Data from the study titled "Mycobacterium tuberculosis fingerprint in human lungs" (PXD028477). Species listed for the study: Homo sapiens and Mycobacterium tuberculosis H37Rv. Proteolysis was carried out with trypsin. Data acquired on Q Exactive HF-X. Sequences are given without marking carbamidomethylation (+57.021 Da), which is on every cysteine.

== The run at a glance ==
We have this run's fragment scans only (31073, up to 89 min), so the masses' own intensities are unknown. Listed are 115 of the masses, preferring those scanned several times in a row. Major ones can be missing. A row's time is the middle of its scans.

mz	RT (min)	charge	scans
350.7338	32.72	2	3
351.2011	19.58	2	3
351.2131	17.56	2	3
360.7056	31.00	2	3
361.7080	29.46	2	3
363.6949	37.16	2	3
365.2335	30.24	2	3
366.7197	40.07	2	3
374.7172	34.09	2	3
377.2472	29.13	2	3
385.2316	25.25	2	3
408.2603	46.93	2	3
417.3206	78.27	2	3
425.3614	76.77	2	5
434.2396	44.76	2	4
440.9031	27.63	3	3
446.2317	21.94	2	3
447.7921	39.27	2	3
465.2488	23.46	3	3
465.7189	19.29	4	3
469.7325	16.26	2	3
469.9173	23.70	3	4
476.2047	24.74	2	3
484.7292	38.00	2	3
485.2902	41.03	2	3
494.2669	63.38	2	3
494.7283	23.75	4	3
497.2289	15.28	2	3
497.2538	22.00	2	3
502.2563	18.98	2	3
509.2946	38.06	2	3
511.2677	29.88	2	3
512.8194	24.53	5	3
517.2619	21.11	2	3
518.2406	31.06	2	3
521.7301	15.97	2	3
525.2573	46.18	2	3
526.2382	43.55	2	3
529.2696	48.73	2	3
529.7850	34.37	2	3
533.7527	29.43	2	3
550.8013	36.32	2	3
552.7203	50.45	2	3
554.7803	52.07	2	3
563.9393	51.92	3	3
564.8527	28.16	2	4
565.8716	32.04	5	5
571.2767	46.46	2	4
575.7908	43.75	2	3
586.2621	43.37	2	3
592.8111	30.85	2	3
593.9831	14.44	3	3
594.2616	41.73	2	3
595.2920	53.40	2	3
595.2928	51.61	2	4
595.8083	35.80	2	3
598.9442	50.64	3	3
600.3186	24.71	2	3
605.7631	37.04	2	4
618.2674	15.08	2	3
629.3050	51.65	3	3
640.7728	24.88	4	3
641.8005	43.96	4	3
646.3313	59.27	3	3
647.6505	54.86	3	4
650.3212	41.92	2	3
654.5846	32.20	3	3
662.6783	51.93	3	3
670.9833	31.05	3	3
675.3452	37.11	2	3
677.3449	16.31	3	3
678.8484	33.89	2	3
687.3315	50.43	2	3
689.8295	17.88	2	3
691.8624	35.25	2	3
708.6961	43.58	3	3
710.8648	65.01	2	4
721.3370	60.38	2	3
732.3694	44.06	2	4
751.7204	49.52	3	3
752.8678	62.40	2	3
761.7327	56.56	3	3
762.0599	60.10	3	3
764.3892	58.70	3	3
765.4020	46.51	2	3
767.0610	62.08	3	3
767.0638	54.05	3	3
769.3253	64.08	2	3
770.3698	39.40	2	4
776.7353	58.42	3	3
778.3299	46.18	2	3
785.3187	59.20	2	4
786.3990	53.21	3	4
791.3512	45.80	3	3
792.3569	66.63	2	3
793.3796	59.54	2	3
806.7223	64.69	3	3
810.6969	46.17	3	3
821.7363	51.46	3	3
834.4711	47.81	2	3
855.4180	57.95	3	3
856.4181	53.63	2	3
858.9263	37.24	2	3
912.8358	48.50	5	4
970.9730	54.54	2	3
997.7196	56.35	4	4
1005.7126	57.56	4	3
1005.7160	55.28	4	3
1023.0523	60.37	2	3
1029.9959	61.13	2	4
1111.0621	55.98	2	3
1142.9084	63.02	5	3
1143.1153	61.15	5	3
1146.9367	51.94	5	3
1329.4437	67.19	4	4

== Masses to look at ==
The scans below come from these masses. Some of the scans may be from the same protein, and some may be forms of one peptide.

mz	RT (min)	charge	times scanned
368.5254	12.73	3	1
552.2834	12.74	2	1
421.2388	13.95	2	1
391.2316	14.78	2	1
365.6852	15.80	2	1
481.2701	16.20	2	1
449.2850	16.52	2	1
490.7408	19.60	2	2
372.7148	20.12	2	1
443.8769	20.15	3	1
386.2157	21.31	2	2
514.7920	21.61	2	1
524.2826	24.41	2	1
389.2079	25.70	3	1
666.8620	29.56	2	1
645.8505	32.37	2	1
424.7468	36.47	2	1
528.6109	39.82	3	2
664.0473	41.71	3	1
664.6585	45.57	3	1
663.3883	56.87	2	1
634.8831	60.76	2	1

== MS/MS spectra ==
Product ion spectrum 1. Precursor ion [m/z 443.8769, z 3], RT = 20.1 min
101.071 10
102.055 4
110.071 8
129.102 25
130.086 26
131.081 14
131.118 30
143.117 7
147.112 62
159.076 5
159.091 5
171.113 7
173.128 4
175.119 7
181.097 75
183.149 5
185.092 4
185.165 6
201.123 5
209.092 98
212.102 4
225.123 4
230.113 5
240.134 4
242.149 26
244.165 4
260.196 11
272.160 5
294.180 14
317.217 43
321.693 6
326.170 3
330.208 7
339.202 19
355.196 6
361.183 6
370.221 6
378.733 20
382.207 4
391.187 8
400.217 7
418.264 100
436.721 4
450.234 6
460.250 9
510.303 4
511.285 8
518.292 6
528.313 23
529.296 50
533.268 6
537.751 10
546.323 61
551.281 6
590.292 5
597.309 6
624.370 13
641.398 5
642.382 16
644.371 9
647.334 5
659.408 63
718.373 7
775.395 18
Peptide call: SAPSDAGFHVGER - 90%
Fragment assignments: 175.119 y1, 361.183 y3, 181.097 y3++, 460.250 y4, 597.309 y5, 436.721 y8++, 537.751 y10++, 391.187 y11+++, 159.076 b2, 131.081 a2, 102.055 imm E, 110.071 imm H

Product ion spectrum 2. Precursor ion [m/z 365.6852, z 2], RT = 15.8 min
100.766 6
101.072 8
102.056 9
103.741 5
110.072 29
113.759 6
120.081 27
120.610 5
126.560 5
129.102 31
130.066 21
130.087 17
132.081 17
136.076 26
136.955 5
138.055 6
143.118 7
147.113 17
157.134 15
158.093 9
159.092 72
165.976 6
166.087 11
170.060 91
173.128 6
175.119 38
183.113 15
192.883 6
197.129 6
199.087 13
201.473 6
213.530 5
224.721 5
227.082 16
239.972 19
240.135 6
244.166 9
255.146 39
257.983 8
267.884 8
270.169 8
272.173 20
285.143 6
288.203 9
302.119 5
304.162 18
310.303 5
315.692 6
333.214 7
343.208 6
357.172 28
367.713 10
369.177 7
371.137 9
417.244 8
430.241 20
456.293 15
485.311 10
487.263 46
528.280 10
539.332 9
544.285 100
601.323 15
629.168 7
Peptide call: WGGSAPR - 99%
Fragment assignments: 175.119 y1, 272.173 y2, 343.208 y3, 430.241 y4, 487.263 y5, 544.285 y6, 158.093 y1-NH3, 255.146 y2-NH3, 357.172 precursor-NH3++, 159.092 imm W

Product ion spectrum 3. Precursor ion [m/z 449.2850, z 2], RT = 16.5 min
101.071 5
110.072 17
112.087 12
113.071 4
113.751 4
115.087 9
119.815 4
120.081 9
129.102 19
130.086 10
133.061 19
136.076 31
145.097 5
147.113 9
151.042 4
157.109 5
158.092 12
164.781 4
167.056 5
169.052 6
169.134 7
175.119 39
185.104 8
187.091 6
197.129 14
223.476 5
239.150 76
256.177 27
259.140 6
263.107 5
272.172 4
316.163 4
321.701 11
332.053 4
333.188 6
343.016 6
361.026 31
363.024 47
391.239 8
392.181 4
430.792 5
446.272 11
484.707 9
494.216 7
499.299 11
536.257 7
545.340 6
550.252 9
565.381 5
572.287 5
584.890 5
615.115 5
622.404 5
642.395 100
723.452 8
Peptide call: VRPVIGTR - 99%
Fragment assignments: 175.119 y1, 333.188 y3, 446.272 y4, 545.340 y5, 642.395 y6, 321.701 y6++, 256.177 b2, 565.381 b5, 622.404 b6, 723.452 b7, 157.109 y1-H2O, 158.092 y1-NH3, 259.140 y2-NH3, 316.163 y3-NH3, 391.239 y7-NH3++, 239.150 b2-NH3, 169.134 int. PV-CO, 197.129 int. PV, 112.087 imm R-NH3

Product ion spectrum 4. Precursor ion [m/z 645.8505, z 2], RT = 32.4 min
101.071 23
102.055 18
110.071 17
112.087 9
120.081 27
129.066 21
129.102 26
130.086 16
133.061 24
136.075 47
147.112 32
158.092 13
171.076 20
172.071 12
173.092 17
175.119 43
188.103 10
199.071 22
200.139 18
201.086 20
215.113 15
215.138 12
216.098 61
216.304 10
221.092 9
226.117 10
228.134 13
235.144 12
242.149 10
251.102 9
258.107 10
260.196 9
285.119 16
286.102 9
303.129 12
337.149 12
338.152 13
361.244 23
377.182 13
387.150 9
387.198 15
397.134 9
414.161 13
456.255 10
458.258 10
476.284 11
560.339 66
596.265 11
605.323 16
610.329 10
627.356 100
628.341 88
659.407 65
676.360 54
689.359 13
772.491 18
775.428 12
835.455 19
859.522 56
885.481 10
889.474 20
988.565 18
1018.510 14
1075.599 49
Peptide call: TNSESIVGAATLK - 99%
Fragment assignments: 147.112 y1, 260.196 y2, 361.244 y3, 560.339 y6, 659.407 y7, 772.491 y8, 859.522 y9, 988.565 y10, 1075.599 y11, 216.098 b2, 303.129 b3, 129.102 y1-H2O, 130.086 y1-NH3, 199.071 b2-NH3, 285.119 b3-H2O, 286.102 b3-NH3, 414.161 b4-H2O, 188.103 a2, 228.134 int. VGA, 102.055 imm E

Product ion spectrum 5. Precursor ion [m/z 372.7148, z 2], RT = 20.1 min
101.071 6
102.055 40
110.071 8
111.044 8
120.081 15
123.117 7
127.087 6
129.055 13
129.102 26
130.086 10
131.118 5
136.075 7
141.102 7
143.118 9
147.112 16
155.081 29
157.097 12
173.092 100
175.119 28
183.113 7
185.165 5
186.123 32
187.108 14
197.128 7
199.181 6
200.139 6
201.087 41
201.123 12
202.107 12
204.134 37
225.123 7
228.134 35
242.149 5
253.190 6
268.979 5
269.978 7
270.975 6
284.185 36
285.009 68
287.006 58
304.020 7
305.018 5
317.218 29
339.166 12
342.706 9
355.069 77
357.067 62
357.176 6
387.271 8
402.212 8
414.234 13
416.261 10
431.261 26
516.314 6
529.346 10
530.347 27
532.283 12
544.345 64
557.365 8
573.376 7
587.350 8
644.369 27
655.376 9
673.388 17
Peptide call: AELNLGK - 99%
Fragment assignments: 147.112 y1, 204.134 y2, 317.218 y3, 431.261 y4, 544.345 y5, 673.388 y6, 201.087 b2, 129.102 y1-H2O, 130.086 y1-NH3, 186.123 y2-H2O, 187.108 y2-NH3, 414.234 y4-NH3, 655.376 y6-H2O, 173.092 a2, 339.166 int. ELN-H2O, 357.176 int. ELN, 102.055 imm E

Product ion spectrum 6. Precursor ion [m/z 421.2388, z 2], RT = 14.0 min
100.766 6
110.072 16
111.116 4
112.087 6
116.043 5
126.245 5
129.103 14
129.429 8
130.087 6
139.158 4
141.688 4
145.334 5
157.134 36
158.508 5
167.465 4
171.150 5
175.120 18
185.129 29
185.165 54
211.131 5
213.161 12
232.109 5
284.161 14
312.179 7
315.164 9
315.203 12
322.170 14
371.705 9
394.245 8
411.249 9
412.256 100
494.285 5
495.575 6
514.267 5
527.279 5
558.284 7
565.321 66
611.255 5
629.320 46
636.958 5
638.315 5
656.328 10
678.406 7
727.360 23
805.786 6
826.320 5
Peptide call: VIAM(ox)VHR - 99%
Fragment assignments: 175.120 y1, 312.179 y2, 411.249 y3, 558.284 y4, 629.320 y5, 315.164 y5++, 371.705 y6++, 213.161 b2, 494.285 y4-CH4SO, 565.321 y5-CH4SO, 678.406 y6-CH4SO, 185.165 a2, 110.072 imm H, 112.087 imm R-NH3

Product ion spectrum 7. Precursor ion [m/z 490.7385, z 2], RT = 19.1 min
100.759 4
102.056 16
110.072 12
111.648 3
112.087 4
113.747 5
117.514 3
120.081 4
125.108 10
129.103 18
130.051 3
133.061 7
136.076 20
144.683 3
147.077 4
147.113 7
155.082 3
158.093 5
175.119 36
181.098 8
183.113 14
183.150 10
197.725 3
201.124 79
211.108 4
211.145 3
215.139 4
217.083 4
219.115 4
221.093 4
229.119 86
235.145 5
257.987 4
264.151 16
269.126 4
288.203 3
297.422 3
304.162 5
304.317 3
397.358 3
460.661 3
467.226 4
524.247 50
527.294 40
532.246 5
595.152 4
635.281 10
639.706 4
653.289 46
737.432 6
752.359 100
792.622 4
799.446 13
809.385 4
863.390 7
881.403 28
Peptide call: VEVEGYER - 99%
Fragment assignments: 175.119 y1, 304.162 y2, 467.226 y3, 524.247 y4, 653.289 y5, 752.359 y6, 881.403 y7, 229.119 b2, 158.093 y1-NH3, 635.281 y5-H2O, 863.390 y7-H2O, 211.108 b2-H2O, 201.124 a2, 221.093 int. GY, 102.056 imm E, 112.087 imm R-NH3, 136.076 imm Y

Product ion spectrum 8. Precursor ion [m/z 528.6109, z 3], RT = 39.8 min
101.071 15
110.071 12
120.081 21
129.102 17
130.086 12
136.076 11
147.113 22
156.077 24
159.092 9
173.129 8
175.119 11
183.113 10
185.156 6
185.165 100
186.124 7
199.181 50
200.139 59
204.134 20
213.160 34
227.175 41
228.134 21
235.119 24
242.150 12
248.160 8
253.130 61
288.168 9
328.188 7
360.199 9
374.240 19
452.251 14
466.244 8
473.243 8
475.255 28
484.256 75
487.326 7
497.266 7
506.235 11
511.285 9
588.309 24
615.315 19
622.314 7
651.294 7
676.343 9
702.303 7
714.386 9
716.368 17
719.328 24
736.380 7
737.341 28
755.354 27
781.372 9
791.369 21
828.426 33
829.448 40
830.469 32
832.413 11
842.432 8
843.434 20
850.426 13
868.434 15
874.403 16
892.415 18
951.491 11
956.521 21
Peptide call: RGEYLGDTVQVIPH - 90%
Fragment assignments: 156.077 y1, 253.130 y2, 506.235 b4, 676.343 b6, 791.369 b7, 892.415 b8, 235.119 y2-H2O, 874.403 b8-H2O, 101.071 imm Q, 110.071 imm H, 136.076 imm Y

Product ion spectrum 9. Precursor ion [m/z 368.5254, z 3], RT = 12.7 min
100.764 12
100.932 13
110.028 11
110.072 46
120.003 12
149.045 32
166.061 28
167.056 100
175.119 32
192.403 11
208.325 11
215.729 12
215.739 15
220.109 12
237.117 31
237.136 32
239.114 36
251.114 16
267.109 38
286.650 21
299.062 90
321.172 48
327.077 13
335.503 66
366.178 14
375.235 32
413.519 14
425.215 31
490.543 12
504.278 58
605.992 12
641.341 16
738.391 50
Peptide call: VHEPHETVR - 99%
Fragment assignments: 175.119 y1, 375.235 y3, 504.278 y4, 641.341 y5, 321.172 y5++, 738.391 y6, 335.503 y8+++, 237.136 b2, 366.178 b3, 425.215 y7-H2O++, 110.072 imm H

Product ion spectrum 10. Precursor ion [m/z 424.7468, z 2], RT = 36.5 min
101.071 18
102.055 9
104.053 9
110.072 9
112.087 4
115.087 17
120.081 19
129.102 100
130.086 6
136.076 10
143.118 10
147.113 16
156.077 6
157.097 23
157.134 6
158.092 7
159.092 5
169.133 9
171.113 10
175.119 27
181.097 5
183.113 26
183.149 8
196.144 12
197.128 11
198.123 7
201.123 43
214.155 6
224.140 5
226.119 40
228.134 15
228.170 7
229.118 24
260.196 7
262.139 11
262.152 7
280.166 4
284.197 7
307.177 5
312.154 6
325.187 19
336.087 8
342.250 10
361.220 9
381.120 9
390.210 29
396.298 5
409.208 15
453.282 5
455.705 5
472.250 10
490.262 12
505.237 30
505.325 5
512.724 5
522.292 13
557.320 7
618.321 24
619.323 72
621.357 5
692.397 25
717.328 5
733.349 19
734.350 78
Peptide call: GVAVIFDK - 99%
Fragment assignments: 147.113 y1, 262.139 y2, 409.208 y3, 522.292 y4, 621.357 y5, 692.397 y6, 157.097 b2, 228.134 b3, 130.086 y1-NH3, 129.102 a2, 284.197 int. AVI, 120.081 imm F

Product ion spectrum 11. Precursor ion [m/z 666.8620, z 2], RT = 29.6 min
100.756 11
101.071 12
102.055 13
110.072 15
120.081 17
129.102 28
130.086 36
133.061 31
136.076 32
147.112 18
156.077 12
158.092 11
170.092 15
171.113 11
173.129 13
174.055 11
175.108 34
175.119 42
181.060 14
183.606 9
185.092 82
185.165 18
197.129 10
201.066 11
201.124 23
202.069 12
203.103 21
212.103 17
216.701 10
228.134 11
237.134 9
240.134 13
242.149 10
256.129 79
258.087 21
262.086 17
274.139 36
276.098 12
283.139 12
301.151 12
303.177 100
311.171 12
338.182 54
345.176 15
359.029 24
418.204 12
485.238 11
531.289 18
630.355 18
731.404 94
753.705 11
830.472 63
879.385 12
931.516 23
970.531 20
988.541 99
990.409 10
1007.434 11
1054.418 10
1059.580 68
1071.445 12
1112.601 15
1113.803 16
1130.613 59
Peptide call: TTAAGTVTVLDQR - 99%
Fragment assignments: 175.119 y1, 303.177 y2, 418.204 y3, 531.289 y4, 630.355 y5, 731.404 y6, 830.472 y7, 931.516 y8, 988.541 y9, 1059.580 y10, 1130.613 y11, 203.103 b2, 274.139 b3, 345.176 b4, 158.092 y1-NH3, 970.531 y9-H2O, 1112.601 y11-H2O, 185.092 b2-H2O, 256.129 b3-H2O, 485.238 b6-H2O, 175.108 a2, 173.129 int. TV-CO, 201.124 int. TV, 301.151 int. TAAG, 101.071 imm Q

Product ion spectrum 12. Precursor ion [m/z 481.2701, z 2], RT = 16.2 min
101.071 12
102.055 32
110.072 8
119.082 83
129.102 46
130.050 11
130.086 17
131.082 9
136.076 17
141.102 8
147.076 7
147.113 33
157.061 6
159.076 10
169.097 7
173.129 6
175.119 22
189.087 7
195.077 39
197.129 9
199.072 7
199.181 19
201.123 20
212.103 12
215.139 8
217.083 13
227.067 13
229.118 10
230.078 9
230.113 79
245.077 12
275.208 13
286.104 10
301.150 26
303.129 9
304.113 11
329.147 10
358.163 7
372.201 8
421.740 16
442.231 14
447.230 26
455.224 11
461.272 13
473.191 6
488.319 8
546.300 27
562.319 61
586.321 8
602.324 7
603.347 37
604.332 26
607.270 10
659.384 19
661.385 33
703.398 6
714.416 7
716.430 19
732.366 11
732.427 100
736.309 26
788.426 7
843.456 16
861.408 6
Peptide call: TQAVTSNLK - 99%
Fragment assignments: 147.113 y1, 461.272 y4, 562.319 y5, 661.385 y6, 732.427 y7, 230.113 b2, 301.150 b3, 129.102 y1-H2O, 130.086 y1-NH3, 714.416 y7-H2O, 843.456 y8-NH3, 421.740 y8-H2O++, 212.103 b2-H2O, 303.129 int. TSN, 101.071 imm Q

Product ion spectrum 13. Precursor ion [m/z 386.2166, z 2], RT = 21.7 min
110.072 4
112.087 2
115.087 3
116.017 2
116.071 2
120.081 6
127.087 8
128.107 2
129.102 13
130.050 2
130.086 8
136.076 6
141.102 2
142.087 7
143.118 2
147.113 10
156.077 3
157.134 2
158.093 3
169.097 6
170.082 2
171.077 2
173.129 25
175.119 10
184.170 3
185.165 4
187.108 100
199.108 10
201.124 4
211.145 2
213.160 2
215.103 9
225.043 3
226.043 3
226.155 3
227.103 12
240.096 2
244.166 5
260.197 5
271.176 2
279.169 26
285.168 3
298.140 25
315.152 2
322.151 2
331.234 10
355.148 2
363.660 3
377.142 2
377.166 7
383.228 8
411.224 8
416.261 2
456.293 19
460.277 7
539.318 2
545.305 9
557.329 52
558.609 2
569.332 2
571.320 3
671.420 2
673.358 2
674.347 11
Peptide call: DVPEALK - 98%
Fragment assignments: 147.113 y1, 260.197 y2, 331.234 y3, 460.277 y4, 557.329 y5, 279.169 y5++, 215.103 b2, 129.102 y1-H2O, 130.086 y1-NH3, 539.318 y5-H2O, 187.108 a2, 199.108 int. PE-CO, 227.103 int. PE, 298.140 int. PEA, 411.224 int. PEAL

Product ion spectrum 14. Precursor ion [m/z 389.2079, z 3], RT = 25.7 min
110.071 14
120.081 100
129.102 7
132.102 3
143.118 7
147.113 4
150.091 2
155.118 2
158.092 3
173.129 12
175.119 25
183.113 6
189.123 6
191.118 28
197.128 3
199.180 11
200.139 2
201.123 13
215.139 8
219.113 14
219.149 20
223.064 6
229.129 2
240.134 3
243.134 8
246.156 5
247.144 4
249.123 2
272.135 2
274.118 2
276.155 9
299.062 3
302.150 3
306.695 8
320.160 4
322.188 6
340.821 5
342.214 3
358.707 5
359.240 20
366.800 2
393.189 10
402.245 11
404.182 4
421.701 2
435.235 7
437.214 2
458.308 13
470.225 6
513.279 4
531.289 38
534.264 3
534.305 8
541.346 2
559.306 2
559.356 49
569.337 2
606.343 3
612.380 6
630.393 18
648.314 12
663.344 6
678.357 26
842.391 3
Peptide call: LLPGHGGLMDR - 90%
Fragment assignments: 175.119 y1, 534.264 y4, 648.314 y6, 393.189 y7++, 842.391 y8, 421.701 y8++, 470.225 y9++, 158.092 y1-NH3, 272.135 y2-H2O, 199.180 a2, 110.071 imm H

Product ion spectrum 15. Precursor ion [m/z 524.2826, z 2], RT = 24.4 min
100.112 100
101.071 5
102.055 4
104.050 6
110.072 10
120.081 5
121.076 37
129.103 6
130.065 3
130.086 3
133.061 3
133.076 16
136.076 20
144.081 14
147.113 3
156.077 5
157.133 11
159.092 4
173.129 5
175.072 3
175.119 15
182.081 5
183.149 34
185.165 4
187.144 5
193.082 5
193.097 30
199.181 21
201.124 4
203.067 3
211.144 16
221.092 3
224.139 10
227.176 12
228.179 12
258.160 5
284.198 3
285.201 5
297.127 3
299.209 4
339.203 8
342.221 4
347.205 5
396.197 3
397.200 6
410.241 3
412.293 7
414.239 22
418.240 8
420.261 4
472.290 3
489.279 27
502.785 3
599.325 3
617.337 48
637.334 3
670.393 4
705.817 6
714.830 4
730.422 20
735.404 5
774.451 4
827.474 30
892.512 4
Peptide call: GYPLQAAATR - 99%
Fragment assignments: 175.119 y1, 347.205 y3, 418.240 y4, 489.279 y5, 617.337 y6, 730.422 y7, 827.474 y8, 414.239 y8++, 221.092 b2, 599.325 y6-H2O, 193.097 a2, 339.203 int. PLQ, 410.241 int. PLQA, 101.071 imm Q, 136.076 imm Y

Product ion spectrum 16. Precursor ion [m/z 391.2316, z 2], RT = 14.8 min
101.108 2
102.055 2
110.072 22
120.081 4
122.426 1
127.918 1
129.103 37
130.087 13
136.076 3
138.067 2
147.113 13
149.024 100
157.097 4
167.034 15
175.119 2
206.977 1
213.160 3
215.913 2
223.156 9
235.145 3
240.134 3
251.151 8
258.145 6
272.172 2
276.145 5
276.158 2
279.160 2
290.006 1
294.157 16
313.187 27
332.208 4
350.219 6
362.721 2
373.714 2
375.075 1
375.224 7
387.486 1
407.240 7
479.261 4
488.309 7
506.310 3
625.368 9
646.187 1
Peptide call: GVHIVEK - 99%
Fragment assignments: 147.113 y1, 276.158 y2, 375.224 y3, 488.309 y4, 625.368 y5, 313.187 y5++, 362.721 y6++, 157.097 b2, 294.157 b3, 407.240 b4, 506.310 b5, 130.087 y1-NH3, 258.145 y2-H2O, 276.145 b3-H2O, 129.103 a2, 213.160 int. IV, 223.156 int. HI-CO, 251.151 int. HI, 350.219 int. VHI, 479.261 int. HIVE, 101.108 imm K, 102.055 imm E, 110.072 imm H

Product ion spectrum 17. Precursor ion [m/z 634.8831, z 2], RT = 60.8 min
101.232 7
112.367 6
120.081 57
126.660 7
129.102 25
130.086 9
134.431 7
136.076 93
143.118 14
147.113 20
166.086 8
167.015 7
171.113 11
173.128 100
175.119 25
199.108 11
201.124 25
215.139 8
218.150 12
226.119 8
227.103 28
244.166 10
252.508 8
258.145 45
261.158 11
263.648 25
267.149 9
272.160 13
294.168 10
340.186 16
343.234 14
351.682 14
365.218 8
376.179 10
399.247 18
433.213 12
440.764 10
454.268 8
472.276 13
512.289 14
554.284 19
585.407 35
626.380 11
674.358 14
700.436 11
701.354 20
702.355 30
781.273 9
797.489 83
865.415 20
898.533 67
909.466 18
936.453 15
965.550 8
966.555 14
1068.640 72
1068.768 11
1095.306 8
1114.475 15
Peptide call: SIGITPDALILR - 98%
Fragment assignments: 175.119 y1, 585.407 y5, 700.436 y6, 797.489 y7, 399.247 y7++, 898.533 y8, 1068.640 y10, 201.124 b2, 258.145 b3, 472.276 b5, 440.764 y8-H2O++, 454.268 b5-H2O, 173.128 a2, 143.118 int. IG-CO, 171.113 int. IG, 199.108 int. TP, 215.139 int. IT, 272.160 int. GIT

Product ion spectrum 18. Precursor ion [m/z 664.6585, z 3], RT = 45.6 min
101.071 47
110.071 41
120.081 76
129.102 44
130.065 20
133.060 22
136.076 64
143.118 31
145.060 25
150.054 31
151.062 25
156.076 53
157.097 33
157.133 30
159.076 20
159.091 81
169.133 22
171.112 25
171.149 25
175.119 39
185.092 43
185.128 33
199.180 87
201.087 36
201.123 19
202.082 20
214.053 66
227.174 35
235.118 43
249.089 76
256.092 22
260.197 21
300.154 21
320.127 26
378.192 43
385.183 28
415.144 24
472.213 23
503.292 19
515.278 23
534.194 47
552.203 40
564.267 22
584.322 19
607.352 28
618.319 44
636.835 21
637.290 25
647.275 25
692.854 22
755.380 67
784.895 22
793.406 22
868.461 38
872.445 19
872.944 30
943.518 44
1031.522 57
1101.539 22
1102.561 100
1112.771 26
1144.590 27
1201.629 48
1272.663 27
Peptide call: TM(ox)ASGQQAVAYLHDIASGR - 99%
Fragment assignments: 175.119 y1, 503.292 y5, 618.319 y6, 755.380 y7, 378.192 y7++, 868.461 y8, 1031.522 y9, 1102.561 y10, 1201.629 y11, 1272.663 y12, 636.835 y12++, 793.406 y15++, 872.445 y17++, 249.089 b2, 320.127 b3, 784.895 y15-NH3++, 185.092 b2-CH4SO, 300.154 int. DIA, 385.183 int. GQQA, 101.071 imm Q, 110.071 imm H, 136.076 imm Y, 872.944 y17++ isotope

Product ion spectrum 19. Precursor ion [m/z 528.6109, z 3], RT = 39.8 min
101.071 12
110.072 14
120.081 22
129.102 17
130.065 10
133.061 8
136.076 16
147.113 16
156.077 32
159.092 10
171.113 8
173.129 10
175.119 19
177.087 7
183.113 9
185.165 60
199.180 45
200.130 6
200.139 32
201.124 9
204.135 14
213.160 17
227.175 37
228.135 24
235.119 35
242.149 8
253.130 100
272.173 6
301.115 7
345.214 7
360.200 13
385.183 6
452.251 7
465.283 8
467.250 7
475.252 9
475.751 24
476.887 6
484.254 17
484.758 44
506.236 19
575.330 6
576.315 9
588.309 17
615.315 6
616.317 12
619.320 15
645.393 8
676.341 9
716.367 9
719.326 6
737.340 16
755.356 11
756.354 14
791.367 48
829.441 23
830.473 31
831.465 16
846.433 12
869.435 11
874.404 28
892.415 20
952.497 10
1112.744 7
Same precursor as scan 8 and at about the same time. Shared peaks include scan 8's b4, b6, b7, b8, y1 and y2.
Peptide call: RGEYLGDTVQVIPH - 99%
Fragment assignments: 156.077 y1, 253.130 y2, 465.283 y4, 506.236 b4, 619.320 b5, 676.341 b6, 791.367 b7, 892.415 b8, 235.119 y2-H2O, 576.315 y5-NH3, 874.404 b8-H2O, 101.071 imm Q, 110.072 imm H, 136.076 imm Y

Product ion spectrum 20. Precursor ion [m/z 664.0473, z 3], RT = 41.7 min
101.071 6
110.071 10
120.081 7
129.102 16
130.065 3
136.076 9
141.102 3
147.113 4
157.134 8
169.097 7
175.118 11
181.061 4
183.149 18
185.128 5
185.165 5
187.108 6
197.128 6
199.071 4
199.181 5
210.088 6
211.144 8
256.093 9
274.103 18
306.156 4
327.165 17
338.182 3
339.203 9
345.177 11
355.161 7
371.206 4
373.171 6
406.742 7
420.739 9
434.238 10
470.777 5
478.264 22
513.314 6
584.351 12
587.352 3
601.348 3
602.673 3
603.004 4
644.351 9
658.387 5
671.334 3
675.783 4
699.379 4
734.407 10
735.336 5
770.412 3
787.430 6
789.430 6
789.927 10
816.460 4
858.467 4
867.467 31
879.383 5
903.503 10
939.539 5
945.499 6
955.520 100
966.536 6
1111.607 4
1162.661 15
Peptide call: LAPIQPAHPVVPADAPGALR - 99%
Fragment assignments: 175.118 y1, 513.314 y5, 584.351 y6, 699.379 y7, 770.412 y8, 867.467 y9, 434.238 y9++, 966.536 y10, 1162.661 y12, 734.407 y15++, 903.503 y18++, 602.673 y18+++, 185.128 b2, 789.430 y16-H2O++, 789.927 y16-NH3++, 157.134 a2, 306.156 int. PAH, 339.203 int. PIQ, 355.161 int. PADA, 601.348 int. PAHPVV, 644.351 int. PIQPAH, 101.071 imm Q, 110.071 imm H, 603.004 y18+++ isotope
Likely also present: ESGVPAEALALDR [z=2] - 274.103 b3, 373.171 b4, 587.352 y5, 658.387 y6, 787.430 y7, 858.467 y8, 955.520 y9, 1111.607 y11

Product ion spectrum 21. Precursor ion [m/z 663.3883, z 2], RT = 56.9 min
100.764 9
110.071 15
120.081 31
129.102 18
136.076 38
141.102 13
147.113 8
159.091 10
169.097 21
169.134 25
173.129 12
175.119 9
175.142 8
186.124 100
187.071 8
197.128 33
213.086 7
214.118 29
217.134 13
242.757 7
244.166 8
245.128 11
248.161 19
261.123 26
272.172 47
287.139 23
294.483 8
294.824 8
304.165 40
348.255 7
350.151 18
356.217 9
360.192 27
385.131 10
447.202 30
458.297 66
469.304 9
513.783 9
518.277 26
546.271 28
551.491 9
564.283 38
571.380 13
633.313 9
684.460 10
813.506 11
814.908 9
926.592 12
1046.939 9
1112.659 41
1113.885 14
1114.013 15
Peptide call: NVGEIELLPITK - 99%
Fragment assignments: 147.113 y1, 248.161 y2, 458.297 y4, 571.380 y5, 684.460 y6, 813.506 y7, 926.592 y8, 1112.659 y10, 214.118 b2, 129.102 y1-H2O, 186.124 a2, 356.217 int. IEL, 469.304 int. IELL

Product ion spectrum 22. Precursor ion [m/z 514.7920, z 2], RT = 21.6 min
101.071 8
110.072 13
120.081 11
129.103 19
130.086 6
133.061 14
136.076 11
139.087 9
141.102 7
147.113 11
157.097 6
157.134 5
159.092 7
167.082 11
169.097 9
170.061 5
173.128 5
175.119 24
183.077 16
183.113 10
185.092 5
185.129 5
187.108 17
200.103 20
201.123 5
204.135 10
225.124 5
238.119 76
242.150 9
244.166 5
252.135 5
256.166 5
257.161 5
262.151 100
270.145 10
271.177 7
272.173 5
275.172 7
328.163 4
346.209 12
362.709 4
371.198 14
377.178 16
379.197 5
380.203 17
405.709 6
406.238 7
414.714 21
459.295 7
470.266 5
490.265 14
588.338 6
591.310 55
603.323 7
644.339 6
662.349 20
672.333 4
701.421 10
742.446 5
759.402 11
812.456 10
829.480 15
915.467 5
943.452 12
Peptide call: AQQLEIAAGK - 99%
Fragment assignments: 147.113 y1, 204.135 y2, 275.172 y3, 346.209 y4, 459.295 y5, 588.338 y6, 701.421 y7, 829.480 y8, 200.103 b2, 328.163 b3, 129.103 y1-H2O, 130.086 y1-NH3, 187.108 y2-NH3, 257.161 y3-H2O, 812.456 y8-NH3, 406.238 y8-H2O++, 470.266 y9-H2O++, 183.077 b2-NH3, 256.166 int. IAA, 101.071 imm Q

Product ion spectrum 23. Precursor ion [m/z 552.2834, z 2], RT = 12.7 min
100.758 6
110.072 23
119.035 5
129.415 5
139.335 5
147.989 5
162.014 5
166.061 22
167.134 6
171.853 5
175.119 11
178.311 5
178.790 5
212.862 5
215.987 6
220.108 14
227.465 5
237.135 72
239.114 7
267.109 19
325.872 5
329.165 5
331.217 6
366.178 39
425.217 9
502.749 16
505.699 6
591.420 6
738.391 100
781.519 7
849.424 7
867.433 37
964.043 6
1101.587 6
The same neutral mass as scan 9, in a different charge state and at about the same time. Recurring here: that scan's b2, b3, y1 and y6.
Peptide call: VHEPHETVR - 95%
Fragment assignments: 175.119 y1, 738.391 y6, 867.433 y7, 502.749 y8++, 237.135 b2, 366.178 b3, 849.424 y7-H2O, 425.217 y7-H2O++, 239.114 int. HE-CO, 267.109 int. HE, 110.072 imm H

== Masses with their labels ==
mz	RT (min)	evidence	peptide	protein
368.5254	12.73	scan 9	VHEPHETVR	pyrG
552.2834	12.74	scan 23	VHEPHETVR	pyrG
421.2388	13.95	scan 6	VIAM(ox)VHR	Possible quinone oxidoreductase (NADPH:quinone oxidoreductase) (Zeta-crystallin) (P96826)
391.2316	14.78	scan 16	GVHIVEK	ino1
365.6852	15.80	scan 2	WGGSAPR	ino1
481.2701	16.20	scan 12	TQAVTSNLK	ino1
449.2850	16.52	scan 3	VRPVIGTR	Probable oxidoreductase (P72043)
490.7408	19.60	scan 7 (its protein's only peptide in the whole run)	VEVEGYER	Uncharacterized protein (O33181) (rests on one peptide)
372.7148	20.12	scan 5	AELNLGK	Probable oxidoreductase (P72043)
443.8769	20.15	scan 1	SAPSDAGFHVGER	Possible quinone oxidoreductase (NADPH:quinone oxidoreductase) (Zeta-crystallin) (P96826)
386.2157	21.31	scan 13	DVPEALK	pyrG (or a close relative)
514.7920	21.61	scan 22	AQQLEIAAGK	mmpL7
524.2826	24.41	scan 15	GYPLQAAATR	embR
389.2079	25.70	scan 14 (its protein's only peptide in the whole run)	LLPGHGGLMDR	cdsA (rests on one peptide)
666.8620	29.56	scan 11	TTAAGTVTVLDQR	embR
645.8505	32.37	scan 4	TNSESIVGAATLK	choD
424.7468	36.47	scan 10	GVAVIFDK	argF
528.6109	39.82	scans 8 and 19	RGEYLGDTVQVIPH	pyrG
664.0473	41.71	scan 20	LAPIQPAHPVVPADAPGALR	choD
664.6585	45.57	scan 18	TM(ox)ASGQQAVAYLHDIASGR	embR
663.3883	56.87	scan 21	NVGEIELLPITK	Rv2148c
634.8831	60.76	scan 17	SIGITPDALILR	pyrG

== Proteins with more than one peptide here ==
- Scans 1 and 6: 2 peptides of Possible quinone oxidoreductase (NADPH:quinone oxidoreductase) (Zeta-crystallin) (Rv0149, P96826, Mycobacterium tuberculosis). These scans cover residues 71-83 and 167-173 of its 322 residues.
- Scans 2, 12 and 16: 3 peptides of Myo-inositol-1-phosphate synthase (ino1, A0A0U0QZL1, Mycobacterium tuberculosis). These scans cover residues 253-261, 439-445 and 662-668 of its 692 residues.
- Scans 3 and 5: 2 peptides of Probable oxidoreductase (Rv3777, P72043, Mycobacterium tuberculosis). These scans cover residues 245-251 and 295-302 of its 328 residues.
- Scans 4 and 20: 2 peptides of Cholesterol oxidase (choD, P9WMV9, Mycobacterium tuberculosis). These scans cover residues 299-311 and 548-567 of its 578 residues.
- Scans 8, 9, 13, 17, 19 and 23: 4 peptides of CTP synthase (pyrG, P9WHK7, Mycobacterium tuberculosis). These scans cover residues 111-124, 212-223, 227-233 and 295-303 of its 586 residues. 1 of the peptides could also come from a close relative.
- Scans 11, 15 and 18: 3 peptides of Transcriptional regulatory protein EmbR (embR, P9WGJ9, Mycobacterium tuberculosis). These scans cover residues 268-309 of its 388 residues.